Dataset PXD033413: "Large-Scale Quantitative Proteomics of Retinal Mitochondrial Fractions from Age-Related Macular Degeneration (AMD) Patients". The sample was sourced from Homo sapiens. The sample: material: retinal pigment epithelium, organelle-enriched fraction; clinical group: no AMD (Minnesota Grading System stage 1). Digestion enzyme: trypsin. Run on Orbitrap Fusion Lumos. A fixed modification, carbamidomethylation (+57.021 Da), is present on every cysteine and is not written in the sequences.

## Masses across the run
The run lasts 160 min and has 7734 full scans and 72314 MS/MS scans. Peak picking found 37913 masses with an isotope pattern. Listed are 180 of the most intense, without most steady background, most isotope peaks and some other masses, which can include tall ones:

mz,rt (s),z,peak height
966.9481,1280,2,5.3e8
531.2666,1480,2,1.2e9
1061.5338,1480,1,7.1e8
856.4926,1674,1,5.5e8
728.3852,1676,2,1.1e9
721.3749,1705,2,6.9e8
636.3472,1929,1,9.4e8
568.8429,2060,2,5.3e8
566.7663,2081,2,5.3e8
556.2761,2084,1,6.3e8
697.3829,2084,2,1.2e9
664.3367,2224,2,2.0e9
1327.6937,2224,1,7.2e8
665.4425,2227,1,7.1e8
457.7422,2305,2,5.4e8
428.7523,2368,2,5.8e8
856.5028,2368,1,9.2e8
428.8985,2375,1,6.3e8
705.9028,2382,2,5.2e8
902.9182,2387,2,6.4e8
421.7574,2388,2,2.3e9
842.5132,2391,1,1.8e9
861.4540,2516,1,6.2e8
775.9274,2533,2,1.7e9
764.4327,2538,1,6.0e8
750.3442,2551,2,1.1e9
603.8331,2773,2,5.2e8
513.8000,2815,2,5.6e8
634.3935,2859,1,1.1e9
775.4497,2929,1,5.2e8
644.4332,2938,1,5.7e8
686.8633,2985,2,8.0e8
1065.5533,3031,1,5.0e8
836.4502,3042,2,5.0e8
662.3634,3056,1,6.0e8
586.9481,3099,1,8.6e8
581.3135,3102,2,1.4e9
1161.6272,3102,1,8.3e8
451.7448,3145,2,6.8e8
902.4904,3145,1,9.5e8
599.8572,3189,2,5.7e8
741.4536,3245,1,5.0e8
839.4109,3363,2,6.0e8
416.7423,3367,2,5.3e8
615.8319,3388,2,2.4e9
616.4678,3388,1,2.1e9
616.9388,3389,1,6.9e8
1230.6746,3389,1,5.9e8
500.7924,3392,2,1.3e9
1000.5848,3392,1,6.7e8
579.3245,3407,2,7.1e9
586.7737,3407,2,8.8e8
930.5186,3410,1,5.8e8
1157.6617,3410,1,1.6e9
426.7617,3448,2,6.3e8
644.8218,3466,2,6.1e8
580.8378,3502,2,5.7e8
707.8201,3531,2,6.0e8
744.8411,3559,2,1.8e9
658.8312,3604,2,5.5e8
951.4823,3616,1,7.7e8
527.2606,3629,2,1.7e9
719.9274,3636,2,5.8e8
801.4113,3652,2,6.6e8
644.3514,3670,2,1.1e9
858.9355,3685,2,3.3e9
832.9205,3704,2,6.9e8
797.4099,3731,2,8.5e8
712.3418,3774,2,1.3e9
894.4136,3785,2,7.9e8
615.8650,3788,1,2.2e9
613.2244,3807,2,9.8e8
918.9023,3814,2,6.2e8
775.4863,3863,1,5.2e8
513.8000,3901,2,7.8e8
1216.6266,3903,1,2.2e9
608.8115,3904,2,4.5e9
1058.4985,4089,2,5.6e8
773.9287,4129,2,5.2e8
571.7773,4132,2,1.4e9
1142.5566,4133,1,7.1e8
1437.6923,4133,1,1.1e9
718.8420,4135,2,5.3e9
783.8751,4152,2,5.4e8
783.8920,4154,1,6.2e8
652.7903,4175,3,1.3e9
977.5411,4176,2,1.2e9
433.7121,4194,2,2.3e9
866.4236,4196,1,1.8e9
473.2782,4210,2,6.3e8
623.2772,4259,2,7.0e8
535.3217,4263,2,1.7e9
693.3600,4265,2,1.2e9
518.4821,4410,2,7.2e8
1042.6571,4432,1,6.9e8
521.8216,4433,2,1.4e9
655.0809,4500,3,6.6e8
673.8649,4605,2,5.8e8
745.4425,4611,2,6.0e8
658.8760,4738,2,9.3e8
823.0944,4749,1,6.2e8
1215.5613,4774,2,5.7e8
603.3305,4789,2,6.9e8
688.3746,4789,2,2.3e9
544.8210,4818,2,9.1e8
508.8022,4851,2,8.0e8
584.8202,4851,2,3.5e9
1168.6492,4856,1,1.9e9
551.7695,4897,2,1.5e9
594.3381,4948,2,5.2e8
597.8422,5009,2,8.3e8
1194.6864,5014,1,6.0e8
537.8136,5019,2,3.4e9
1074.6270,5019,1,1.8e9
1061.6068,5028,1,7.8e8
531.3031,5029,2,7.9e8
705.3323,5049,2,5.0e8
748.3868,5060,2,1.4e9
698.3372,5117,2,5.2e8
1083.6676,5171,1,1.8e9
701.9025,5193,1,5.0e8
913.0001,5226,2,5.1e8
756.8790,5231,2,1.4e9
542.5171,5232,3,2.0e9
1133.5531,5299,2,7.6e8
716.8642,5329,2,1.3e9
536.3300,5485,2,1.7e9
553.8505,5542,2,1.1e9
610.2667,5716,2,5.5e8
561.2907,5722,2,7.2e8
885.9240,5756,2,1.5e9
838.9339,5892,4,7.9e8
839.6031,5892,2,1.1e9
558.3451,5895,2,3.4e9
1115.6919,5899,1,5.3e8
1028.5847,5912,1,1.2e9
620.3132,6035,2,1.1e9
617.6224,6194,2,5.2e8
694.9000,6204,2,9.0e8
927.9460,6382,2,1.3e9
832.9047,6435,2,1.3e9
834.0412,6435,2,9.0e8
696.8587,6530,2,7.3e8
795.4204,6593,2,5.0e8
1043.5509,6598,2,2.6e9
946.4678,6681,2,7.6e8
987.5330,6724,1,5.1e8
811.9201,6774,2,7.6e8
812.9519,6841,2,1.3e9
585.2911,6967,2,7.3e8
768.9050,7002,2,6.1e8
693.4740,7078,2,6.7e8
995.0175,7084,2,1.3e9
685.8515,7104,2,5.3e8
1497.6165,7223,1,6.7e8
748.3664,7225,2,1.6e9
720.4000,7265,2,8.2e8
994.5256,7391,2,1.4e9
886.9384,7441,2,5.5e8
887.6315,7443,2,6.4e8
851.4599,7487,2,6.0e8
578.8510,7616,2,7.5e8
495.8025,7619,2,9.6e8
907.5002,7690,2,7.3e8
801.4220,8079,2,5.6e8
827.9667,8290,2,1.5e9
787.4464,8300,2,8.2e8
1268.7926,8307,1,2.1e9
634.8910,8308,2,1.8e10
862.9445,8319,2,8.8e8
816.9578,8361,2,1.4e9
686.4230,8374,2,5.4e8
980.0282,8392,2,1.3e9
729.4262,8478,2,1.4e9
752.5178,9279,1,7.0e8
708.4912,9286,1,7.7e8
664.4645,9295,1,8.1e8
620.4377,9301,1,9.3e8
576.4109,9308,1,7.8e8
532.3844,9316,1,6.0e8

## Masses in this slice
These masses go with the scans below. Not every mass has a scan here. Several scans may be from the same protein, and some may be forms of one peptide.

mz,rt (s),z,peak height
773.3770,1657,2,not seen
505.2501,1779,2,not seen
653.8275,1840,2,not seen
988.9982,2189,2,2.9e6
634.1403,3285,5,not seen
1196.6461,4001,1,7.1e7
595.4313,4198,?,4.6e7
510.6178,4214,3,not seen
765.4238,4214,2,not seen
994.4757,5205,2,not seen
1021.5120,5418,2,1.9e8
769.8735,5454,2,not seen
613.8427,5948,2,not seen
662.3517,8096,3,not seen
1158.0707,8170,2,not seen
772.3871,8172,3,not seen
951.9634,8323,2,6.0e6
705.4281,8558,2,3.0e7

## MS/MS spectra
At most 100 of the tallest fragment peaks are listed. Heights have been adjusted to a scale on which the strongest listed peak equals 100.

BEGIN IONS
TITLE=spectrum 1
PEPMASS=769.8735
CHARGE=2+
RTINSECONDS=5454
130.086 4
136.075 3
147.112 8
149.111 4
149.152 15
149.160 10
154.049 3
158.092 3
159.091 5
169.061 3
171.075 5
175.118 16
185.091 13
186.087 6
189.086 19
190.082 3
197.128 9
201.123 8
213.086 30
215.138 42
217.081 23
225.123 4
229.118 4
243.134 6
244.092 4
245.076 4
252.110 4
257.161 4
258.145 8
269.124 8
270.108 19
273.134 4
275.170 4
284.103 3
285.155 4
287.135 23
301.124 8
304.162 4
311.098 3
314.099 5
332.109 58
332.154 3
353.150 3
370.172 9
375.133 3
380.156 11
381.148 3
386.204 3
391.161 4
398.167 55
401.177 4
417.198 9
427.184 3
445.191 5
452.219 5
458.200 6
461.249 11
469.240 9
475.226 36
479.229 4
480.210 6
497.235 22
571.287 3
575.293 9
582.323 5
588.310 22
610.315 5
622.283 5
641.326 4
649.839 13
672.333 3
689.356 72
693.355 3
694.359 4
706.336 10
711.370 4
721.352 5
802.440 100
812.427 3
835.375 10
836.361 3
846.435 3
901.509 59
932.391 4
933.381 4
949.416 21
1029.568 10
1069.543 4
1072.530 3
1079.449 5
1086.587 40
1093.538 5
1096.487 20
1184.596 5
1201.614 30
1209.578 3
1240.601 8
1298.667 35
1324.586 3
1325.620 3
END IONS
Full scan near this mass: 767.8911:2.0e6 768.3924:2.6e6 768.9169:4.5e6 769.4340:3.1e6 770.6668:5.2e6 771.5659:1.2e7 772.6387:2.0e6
Shortlist:
#1 TVIEYSGSNNAVER	35%
#2 something unlisted	65%
Fragment assignments:
287.14 y2-NH3
588.31 y5
1096.49 y10
175.12 y1
201.12 b2
304.16 y2
158.09 y1-NH3
571.29 y5-NH3
386.20 y3-NH3
136.08 immonium Y
693.36 b6
Probable second peptide in the scan: SEDLFNEMNWQK (2+), giving y1 147.11, b2 217.08, y2 275.17, b3 332.11, b4 445.19, y3 461.25, y4 575.29, y5 706.34, y6 835.38, y7 949.42, y9 1209.58

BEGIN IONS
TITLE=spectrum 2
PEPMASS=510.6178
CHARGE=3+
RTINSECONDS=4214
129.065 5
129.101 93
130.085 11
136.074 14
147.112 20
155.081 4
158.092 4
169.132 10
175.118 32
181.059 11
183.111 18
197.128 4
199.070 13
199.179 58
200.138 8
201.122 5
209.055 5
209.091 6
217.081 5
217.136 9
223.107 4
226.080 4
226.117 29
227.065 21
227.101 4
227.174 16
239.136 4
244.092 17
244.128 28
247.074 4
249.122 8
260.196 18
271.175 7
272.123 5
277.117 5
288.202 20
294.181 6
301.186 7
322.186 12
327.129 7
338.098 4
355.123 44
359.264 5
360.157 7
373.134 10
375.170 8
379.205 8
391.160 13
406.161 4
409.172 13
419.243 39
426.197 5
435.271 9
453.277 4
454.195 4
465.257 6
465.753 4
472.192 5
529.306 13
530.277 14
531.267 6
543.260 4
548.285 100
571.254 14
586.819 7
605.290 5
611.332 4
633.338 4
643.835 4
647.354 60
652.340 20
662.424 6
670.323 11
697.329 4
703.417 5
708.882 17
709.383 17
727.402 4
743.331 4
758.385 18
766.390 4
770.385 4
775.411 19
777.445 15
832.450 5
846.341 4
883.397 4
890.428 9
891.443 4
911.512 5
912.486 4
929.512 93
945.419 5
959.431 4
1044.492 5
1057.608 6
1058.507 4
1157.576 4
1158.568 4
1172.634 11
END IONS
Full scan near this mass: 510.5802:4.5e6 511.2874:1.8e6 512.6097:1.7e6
Shortlist:
#1 ILMDKPEMNVVLK	99%
Fragment assignments:
129.10 y1-H2O
929.51 y8
199.18 a2
652.34 y11^2+
147.11 y1
260.20 y2
709.38 y12^2+ 13C
708.88 y12^2+
227.17 b2
571.25 int(PEMNV)
529.31 y9^2+
130.09 y1-NH3
670.32 int(PEMNVV)
1172.63 y10
375.17 int(MDK)
360.16 int(LMD)
586.82 y10^2+
465.26 y8^2+
1057.61 y9
703.42 y6
359.26 y3
832.45 y7
911.51 y8-H2O
643.84 y11-NH3^2+
912.49 y8-NH3

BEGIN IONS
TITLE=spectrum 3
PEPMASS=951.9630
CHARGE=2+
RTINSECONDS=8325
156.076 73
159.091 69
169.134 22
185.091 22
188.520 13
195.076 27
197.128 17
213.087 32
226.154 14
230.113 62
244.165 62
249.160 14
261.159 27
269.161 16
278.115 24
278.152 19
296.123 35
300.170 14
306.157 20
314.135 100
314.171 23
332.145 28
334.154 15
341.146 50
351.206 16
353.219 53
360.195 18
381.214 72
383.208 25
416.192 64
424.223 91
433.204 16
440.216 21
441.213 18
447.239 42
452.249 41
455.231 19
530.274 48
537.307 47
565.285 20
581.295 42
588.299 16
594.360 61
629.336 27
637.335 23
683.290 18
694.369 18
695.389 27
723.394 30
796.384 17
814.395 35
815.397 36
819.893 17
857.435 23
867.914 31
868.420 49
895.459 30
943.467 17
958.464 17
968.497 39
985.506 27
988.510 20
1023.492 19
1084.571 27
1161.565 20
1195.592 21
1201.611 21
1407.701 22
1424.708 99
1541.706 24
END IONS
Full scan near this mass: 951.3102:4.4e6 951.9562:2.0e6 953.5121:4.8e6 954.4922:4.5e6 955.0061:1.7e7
Shortlist:
#1 ETTFPDQVQDLVFNLH	99%
Fragment assignments:
314.14 b3-H2O
1424.71 y12
156.08 y1
341.15 int(PDQ)
530.27 y4
968.50 y8-NH3
213.09 b2-H2O
332.15 b3
985.51 y8
629.34 y5
1084.57 y9
383.21 y3
857.44 y7
1407.70 y12-NH3
1195.59 y10-NH3
943.47 p-NH3^2+
269.16 y2

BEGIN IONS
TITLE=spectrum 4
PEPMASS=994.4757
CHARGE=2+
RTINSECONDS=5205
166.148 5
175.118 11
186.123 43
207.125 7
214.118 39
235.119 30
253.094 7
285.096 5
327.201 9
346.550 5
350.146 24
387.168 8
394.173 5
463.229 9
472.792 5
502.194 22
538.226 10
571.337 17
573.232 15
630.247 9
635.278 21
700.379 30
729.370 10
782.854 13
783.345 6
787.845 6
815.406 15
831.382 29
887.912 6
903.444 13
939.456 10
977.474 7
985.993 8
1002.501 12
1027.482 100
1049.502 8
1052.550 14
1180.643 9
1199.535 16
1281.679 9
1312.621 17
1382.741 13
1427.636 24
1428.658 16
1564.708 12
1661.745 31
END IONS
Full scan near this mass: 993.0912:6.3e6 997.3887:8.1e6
Shortlist:
#1 NVIPHDIGDPDDEPWLR	99%
Fragment assignments:
1027.48 y8
186.12 a2
214.12 b2
1661.75 y14
235.12 int(PH)
700.38 y5
831.38 y14^2+
350.15 int(PHD)
1427.64 y12
635.28 int(PHDIGD)
571.34 y4
1312.62 y11
1199.54 y10
815.41 y6
782.85 y13^2+
1564.71 y13
175.12 y1
327.20 b3
463.23 int(IPHD)
253.09 int(HD)
207.13 int(PH-CO)
887.91 y15^2+

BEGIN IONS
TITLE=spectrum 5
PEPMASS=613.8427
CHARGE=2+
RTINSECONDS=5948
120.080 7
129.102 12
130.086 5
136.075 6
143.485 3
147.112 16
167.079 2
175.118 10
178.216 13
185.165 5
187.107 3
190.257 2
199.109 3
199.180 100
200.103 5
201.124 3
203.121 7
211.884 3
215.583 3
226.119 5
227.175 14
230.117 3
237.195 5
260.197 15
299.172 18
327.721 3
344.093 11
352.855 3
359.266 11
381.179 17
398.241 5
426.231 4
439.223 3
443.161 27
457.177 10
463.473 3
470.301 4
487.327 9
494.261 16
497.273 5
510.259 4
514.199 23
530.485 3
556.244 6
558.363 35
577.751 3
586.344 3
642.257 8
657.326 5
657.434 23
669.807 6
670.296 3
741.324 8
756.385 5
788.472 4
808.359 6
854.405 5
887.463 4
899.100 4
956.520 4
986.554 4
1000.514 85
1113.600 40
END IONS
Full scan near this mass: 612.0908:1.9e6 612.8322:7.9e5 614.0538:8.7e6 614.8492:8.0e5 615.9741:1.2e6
Shortlist:
#1 LID(-h2o)DMVAQVLK	45%
#2 LIDD(-h2o)MVAQVLK	45%
Fragment assignments, assuming the first:
199.18 a2
1000.51 y9
1113.60 y10
558.36 y5
443.16 int(D(-h2o)DMV)
657.43 y6
299.17 int(VAQ)
147.11 y1
260.20 y2
227.18 b2
129.10 y1-H2O
359.27 y3
344.09 int(D(-h2o)DM)
457.18 int(ID(-h2o)DM)
487.33 y4
200.10 int(AQ)
398.24 int(VAQV)
130.09 y1-NH3
788.47 y7
470.30 y4-NH3
439.22 b4

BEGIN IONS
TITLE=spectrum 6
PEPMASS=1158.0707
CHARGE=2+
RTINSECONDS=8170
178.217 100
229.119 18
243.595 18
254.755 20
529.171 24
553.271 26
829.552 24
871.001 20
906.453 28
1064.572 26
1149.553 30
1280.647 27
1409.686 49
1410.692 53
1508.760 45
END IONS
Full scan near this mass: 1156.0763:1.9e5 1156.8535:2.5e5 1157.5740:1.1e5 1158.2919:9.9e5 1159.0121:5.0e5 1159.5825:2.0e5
Shortlist:
#1 DIADTYKVETDIIVADFSSGR	90%
Fragment assignments:
1410.69 y13 13C
1409.69 y13
1508.76 y14
1149.55 p-NH3^2+
906.45 b8
1280.65 y12
553.27 y5
1064.57 y10
229.12 b2

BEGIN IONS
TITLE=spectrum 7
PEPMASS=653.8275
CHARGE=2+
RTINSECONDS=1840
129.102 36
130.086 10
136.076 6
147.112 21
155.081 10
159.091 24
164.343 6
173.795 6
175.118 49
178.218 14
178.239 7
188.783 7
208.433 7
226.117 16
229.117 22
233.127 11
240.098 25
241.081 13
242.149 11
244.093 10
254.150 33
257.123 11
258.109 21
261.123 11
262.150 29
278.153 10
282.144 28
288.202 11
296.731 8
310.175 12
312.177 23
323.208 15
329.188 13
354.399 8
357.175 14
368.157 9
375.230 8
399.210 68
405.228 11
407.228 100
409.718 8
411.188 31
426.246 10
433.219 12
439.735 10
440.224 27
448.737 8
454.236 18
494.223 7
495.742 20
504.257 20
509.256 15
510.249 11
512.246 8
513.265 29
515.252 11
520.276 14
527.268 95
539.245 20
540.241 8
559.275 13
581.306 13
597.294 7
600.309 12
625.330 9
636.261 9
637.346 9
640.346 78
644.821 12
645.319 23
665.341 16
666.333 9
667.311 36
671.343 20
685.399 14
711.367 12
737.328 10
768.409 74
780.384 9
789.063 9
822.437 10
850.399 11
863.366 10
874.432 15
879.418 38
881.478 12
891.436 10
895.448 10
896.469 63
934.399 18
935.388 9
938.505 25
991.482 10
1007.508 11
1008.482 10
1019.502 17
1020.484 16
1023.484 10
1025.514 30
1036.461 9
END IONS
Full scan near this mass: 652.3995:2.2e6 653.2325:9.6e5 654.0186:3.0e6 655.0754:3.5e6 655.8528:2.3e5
Shortlist:
#1 (pyro)-QAVEQQIQSHR	99%
Fragment assignments:
527.27 y4
640.35 y5
768.41 y6
399.21 y3
896.47 y7
175.12 y1
254.15 a3
411.19 b4
1025.51 y8
282.14 b3
440.22 y7-NH3^2+
240.10 int(EQ-H2O)
645.32 p-NH3^2+
312.18 y2
229.12 int(VE)
258.11 int(EQ)
539.25 b5
504.26 y8-H2O^2+
509.26 y4-H2O
357.18 int(VEQ)
644.82 p-H2O^2+
242.15 int(QI)
1007.51 y8-H2O
257.12 int(QQ)
439.74 y7-H2O^2+
1008.48 y8-NH3
155.08 a2
780.38 b7
448.74 y7^2+
Probable second peptide in the scan: RPAEPGGPQEPGLASSPPGR (3+), giving y4 426.25, y6 600.31, y7 671.34, y10 938.51

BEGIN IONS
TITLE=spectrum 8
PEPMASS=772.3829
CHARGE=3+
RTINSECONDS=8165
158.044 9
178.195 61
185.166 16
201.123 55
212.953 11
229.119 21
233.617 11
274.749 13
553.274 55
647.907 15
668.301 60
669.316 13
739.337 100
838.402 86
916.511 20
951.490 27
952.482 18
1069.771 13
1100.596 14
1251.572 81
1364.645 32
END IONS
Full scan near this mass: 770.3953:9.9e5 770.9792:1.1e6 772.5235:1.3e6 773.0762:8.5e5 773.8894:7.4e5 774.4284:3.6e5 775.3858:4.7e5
Shortlist:
#1 DIADTYKVETDIIVADFSSGR	90%
Fragment assignments:
739.34 y7
838.40 y8
1251.57 b11
668.30 y6
201.12 a2
553.27 y5
1364.65 b12
951.49 y9
229.12 b2

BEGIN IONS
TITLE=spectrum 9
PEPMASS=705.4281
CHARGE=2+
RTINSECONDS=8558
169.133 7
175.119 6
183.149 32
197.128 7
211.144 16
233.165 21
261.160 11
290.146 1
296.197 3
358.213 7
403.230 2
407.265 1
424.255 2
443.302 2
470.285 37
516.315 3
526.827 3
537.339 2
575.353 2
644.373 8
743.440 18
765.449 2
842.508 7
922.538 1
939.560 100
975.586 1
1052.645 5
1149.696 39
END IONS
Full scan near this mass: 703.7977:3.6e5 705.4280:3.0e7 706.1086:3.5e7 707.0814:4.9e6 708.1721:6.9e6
Shortlist:
#1 FLPLPVVQLLDR	99%
Fragment assignments:
939.56 y8
1149.70 y10
470.29 y8^2+
183.15 int(LP-CO)
233.17 a2
743.44 y6
211.14 int(LP)
261.16 b2
644.37 y5
358.21 b3
197.13 int(PV)
169.13 int(PV-CO)
842.51 y7
175.12 y1
1052.65 y9
516.32 y4
296.20 int(PVV)
526.83 y9^2+
575.35 y10^2+
403.23 y3
424.26 int(PVVQ)
537.34 int(PVVQL)
922.54 y8-NH3
290.15 y2
407.27 int(PLPV)

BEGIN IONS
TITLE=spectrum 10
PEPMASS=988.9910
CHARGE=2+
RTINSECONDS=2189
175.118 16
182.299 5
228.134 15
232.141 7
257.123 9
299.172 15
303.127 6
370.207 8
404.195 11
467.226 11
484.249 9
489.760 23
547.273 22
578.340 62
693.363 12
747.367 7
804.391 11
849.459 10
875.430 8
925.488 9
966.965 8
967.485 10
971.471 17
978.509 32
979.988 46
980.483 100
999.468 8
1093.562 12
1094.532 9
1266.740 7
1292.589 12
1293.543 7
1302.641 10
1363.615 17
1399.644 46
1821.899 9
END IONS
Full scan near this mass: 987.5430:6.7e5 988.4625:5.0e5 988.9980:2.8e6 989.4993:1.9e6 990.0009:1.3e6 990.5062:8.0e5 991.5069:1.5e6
Shortlist:
#1 INAANIATDDERDKFAGR	99%
Fragment assignments:
980.48 p-NH3^2+
578.34 y5
979.99 p-H2O^2+
1399.64 b13
978.51 y8
547.27 y9^2+
1363.62 y12-NH3
971.47 a10
175.12 y1
299.17 b3
228.13 b2
1292.59 y11-NH3
693.36 y6
467.23 b5-NH3
804.39 y14^2+
849.46 y7
257.12 int(NAA)
484.25 b5
370.21 b4
999.47 b10
875.43 y16^2+
747.37 y13^2+
232.14 y2

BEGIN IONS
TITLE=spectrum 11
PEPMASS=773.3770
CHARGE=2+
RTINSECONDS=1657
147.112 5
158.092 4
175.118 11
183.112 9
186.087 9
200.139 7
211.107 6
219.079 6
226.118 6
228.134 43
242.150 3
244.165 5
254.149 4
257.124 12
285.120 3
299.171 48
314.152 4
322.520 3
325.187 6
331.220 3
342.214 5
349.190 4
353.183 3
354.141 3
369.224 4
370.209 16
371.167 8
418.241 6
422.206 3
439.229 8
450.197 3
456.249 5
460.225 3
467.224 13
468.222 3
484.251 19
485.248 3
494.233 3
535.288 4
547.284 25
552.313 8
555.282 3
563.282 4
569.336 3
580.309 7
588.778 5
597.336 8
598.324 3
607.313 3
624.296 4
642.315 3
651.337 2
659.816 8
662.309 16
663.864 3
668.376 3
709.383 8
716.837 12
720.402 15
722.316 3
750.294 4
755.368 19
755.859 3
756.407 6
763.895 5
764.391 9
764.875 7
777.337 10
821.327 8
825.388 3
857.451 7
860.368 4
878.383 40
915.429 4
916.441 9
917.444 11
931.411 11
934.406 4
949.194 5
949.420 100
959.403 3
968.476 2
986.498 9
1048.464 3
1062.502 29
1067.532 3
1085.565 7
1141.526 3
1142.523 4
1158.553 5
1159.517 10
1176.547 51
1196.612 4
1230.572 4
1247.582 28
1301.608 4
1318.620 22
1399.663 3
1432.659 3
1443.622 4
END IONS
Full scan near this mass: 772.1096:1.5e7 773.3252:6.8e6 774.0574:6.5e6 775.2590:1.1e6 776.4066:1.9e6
Against scan 10, this peptide measures about 431.23 Da lighter. Recurring here: that scan's b2, b3, b4 and b5. Shifted by that mass, divided by the ion's charge: that scan's y5 to 147.11 (y1 here), y7 to 418.24 (y3 here), y8 to 547.28 (y4 here), y14^2+ to 588.78 (y10^2+ here), y16^2+ to 659.82 (y12^2+ here).
Shortlist:
#1 INAANIATDDERDK	99%
Fragment assignments:
949.42 y8
1176.55 y10
299.17 b3
228.13 b2
878.38 y7
1062.50 y9
1247.58 y11
547.28 y4
1318.62 y12
484.25 b5
370.21 b4
662.31 y5
467.22 b5-NH3
257.12 int(NAA)
716.84 y13^2+
931.41 y8-H2O
1159.52 y10-NH3
777.34 y6
186.09 int(NA)
659.82 y12^2+
597.34 b6
371.17 int(NAAN)
580.31 b6-NH3
200.14 a2
211.11 b2-NH3
418.24 y3
342.21 a4
588.78 y10^2+
147.11 y1
860.37 y7-H2O
158.09 int(NA-CO)
624.30 y11^2+
353.18 b4-NH3
569.34 a6
1432.66 y13
668.38 b7

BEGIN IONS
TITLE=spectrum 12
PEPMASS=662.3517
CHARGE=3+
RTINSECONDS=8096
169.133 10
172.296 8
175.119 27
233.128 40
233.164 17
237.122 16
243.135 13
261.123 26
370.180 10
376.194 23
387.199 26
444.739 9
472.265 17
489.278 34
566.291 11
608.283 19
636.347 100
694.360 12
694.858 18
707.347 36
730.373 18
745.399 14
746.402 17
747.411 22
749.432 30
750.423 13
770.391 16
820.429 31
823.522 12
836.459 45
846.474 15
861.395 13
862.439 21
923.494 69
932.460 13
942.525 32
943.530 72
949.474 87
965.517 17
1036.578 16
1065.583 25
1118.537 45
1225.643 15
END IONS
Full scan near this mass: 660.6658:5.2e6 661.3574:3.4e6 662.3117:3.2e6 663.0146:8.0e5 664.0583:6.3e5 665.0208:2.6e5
Shortlist:
#1 NLHNEVLEISSLFINSR	99%
Fragment assignments:
636.35 y5
949.47 b8
923.49 y8
836.46 y7
707.35 b6
489.28 y4
820.43 b7
749.43 y6
175.12 y1
376.19 y3
608.28 b5
1036.58 y9
745.40 y13-NH3^2+
243.14 int(LE)
566.29 b10-H2O^2+

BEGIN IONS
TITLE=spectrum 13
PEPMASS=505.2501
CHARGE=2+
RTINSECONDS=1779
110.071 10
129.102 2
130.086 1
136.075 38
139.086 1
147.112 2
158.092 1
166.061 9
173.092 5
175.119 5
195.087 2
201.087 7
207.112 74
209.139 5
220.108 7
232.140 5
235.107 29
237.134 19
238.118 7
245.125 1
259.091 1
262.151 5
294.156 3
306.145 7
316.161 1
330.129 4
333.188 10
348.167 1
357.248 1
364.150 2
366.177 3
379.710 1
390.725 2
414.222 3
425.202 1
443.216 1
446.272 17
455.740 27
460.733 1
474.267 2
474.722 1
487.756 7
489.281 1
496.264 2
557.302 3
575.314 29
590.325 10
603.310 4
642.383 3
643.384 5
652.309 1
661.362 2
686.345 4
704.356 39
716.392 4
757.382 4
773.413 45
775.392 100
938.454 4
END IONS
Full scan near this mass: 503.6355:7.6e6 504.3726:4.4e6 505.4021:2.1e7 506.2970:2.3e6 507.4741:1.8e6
Shortlist:
#1 AYAEELASR	99%
Fragment assignments:
775.39 y7
207.11 a2
704.36 y6
136.08 immonium Y
235.11 b2
575.31 y5
446.27 y4
333.19 y3
201.09 int(AE)
306.15 b3
262.15 y2
175.12 y1
173.09 int(AE-CO)
757.38 y7-H2O
938.45 y8
330.13 int(AEE)
686.35 y6-H2O
557.30 y5-H2O
364.15 int(YAE)
443.22 int(AEEL)
316.16 y3-NH3
245.13 y2-NH3
158.09 y1-NH3
259.09 int(EE)
Probable second peptide in the scan: VHGLEIEGR (2+), giving y2 232.14, b2 237.13, b3 294.16, y4 474.27, y5 603.31, y6 716.39, y7 773.41

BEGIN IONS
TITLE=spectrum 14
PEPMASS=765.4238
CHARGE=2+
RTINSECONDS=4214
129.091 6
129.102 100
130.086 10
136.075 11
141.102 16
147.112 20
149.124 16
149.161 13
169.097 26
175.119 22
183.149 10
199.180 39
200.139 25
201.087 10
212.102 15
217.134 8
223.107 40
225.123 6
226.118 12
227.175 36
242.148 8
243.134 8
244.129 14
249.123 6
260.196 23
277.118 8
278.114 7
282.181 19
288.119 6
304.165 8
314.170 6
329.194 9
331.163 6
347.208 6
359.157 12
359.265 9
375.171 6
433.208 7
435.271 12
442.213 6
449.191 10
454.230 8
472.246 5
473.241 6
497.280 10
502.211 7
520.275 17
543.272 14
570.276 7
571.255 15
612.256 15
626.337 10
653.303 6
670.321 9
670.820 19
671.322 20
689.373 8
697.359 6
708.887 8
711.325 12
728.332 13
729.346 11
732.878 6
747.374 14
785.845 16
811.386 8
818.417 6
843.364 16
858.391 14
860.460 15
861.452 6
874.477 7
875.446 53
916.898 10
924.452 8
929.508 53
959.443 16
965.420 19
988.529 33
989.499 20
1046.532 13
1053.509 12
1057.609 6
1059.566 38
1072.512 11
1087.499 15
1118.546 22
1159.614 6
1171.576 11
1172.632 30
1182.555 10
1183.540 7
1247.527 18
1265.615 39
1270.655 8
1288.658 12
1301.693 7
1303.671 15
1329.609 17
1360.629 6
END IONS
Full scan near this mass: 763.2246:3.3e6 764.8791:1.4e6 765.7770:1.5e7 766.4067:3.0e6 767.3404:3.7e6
Same neutral mass as scan 2, at another charge and at about the same time. The peaks in common include that scan's b2, y1, y2, y3, y8, y9, y10 and y12^2+.
Shortlist:
#1 ILMDKPEMNVVLK	99%
Fragment assignments:
129.10 y1-H2O
929.51 y8
199.18 a2
227.18 b2
1172.63 y10
260.20 y2
147.11 y1
1303.67 y11
1072.51 b9
1171.58 b10
130.09 y1-NH3
359.27 y3
1270.66 b11
708.89 y12^2+
1057.61 y9
473.24 b4
Probable second peptide in the scan: ASAELALGENSEVLK (2+), giving b4 359.16, b6 543.27, y8 875.45, y9 988.53, y10 1059.57, y12 1301.69

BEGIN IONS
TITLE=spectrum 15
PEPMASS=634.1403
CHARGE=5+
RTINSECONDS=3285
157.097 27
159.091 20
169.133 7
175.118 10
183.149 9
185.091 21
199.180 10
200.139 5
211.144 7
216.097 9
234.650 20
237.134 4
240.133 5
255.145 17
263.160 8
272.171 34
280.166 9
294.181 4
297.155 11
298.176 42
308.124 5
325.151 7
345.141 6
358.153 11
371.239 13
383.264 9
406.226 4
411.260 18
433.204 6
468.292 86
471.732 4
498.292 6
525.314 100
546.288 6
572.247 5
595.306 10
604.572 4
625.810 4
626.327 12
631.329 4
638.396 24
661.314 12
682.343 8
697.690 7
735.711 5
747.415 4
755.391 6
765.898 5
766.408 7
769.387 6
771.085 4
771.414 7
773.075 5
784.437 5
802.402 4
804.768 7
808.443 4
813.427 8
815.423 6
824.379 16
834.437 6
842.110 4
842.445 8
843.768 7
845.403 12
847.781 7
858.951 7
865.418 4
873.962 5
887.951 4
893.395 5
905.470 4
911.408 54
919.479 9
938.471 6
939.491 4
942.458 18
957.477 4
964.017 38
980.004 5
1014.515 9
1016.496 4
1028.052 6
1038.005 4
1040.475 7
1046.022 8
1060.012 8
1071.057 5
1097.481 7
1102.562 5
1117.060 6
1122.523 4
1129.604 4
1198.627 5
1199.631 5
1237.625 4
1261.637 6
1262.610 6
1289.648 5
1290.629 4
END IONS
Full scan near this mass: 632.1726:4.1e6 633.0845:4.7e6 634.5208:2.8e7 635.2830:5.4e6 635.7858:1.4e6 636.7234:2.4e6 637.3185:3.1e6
Shortlist:
#1 SPLLSQETAGQKPLSVHRPPTSGCLGPVPR	99%
Fragment assignments:
525.31 y5
468.29 y4
298.18 b3
964.02 y18^2+
272.17 y2
157.10 a2
638.40 y6
185.09 b2
234.65 y4^2+
411.26 b4
255.15 y2-NH3
371.24 y3
175.12 y1
383.26 a4
919.48 y26^3+
216.10 int(SQ)
183.15 int(PL-CO)
280.17 b3-H2O
263.16 y5^2+
771.41 b22^3+
847.78 y24^3+
858.95 y16^2+
211.14 int(PL)
843.77 b24^3+
804.77 y23^3+
755.39 b7
498.29 b5
345.14 int(SQE)
765.90 y14^2+
237.13 int(VH)
771.09 y22^3+
1237.63 y12
294.18 int(PVP)
Probable second peptide in the scan: NGWSYDIEER (2+), giving b3 358.15, y3 433.20, y4 546.29, y5 661.31, y6 824.38, y7 911.41, y8 1097.48

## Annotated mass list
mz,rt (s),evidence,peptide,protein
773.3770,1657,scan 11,INAANIATDDERDK,ATP1B2
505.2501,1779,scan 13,AYAEELASR,HSDL1
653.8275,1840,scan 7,(pyro)-QAVEQQIQSHR,KIF5B
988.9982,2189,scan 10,INAANIATDDERDKFAGR,ATP1B2
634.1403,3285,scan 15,SPLLSQETAGQKPLSVHRPPTSGCLGPVPR,TSPAN10
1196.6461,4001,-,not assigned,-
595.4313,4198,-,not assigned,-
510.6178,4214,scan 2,ILMDKPEMNVVLK,NPEPPS
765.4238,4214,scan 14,ILMDKPEMNVVLK,NPEPPS
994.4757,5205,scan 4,NVIPHDIGDPDDEPWLR,GBA2
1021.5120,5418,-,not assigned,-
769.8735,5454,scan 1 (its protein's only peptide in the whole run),TVIEYSGSNNAVER (only a guess),"ADAMTS20, if the peptide is right (rests on one peptide)"
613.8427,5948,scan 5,LID(-h2o)DMVAQVLK (site uncertain),IDH2
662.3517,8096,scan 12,NLHNEVLEISSLFINSR,PLCE1
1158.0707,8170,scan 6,DIADTYKVETDIIVADFSSGR,HSDL1
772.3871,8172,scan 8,DIADTYKVETDIIVADFSSGR,HSDL1
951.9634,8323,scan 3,ETTFPDQVQDLVFNLH,DOCK7
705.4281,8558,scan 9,FLPLPVVQLLDR,RETSAT

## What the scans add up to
- Scans 6, 8 and 13: 2 peptides of Inactive hydroxysteroid dehydrogenase-like protein 1 (HSDL1, Q3SXM5). These scans cover residues 82-90 and 110-130 of its 330 residues.
- Scans 10 and 11: 2 peptides of Sodium/potassium-transporting ATPase subunit beta-2 (ATP1B2, P14415). These scans cover residues 263-280 of its 290 residues.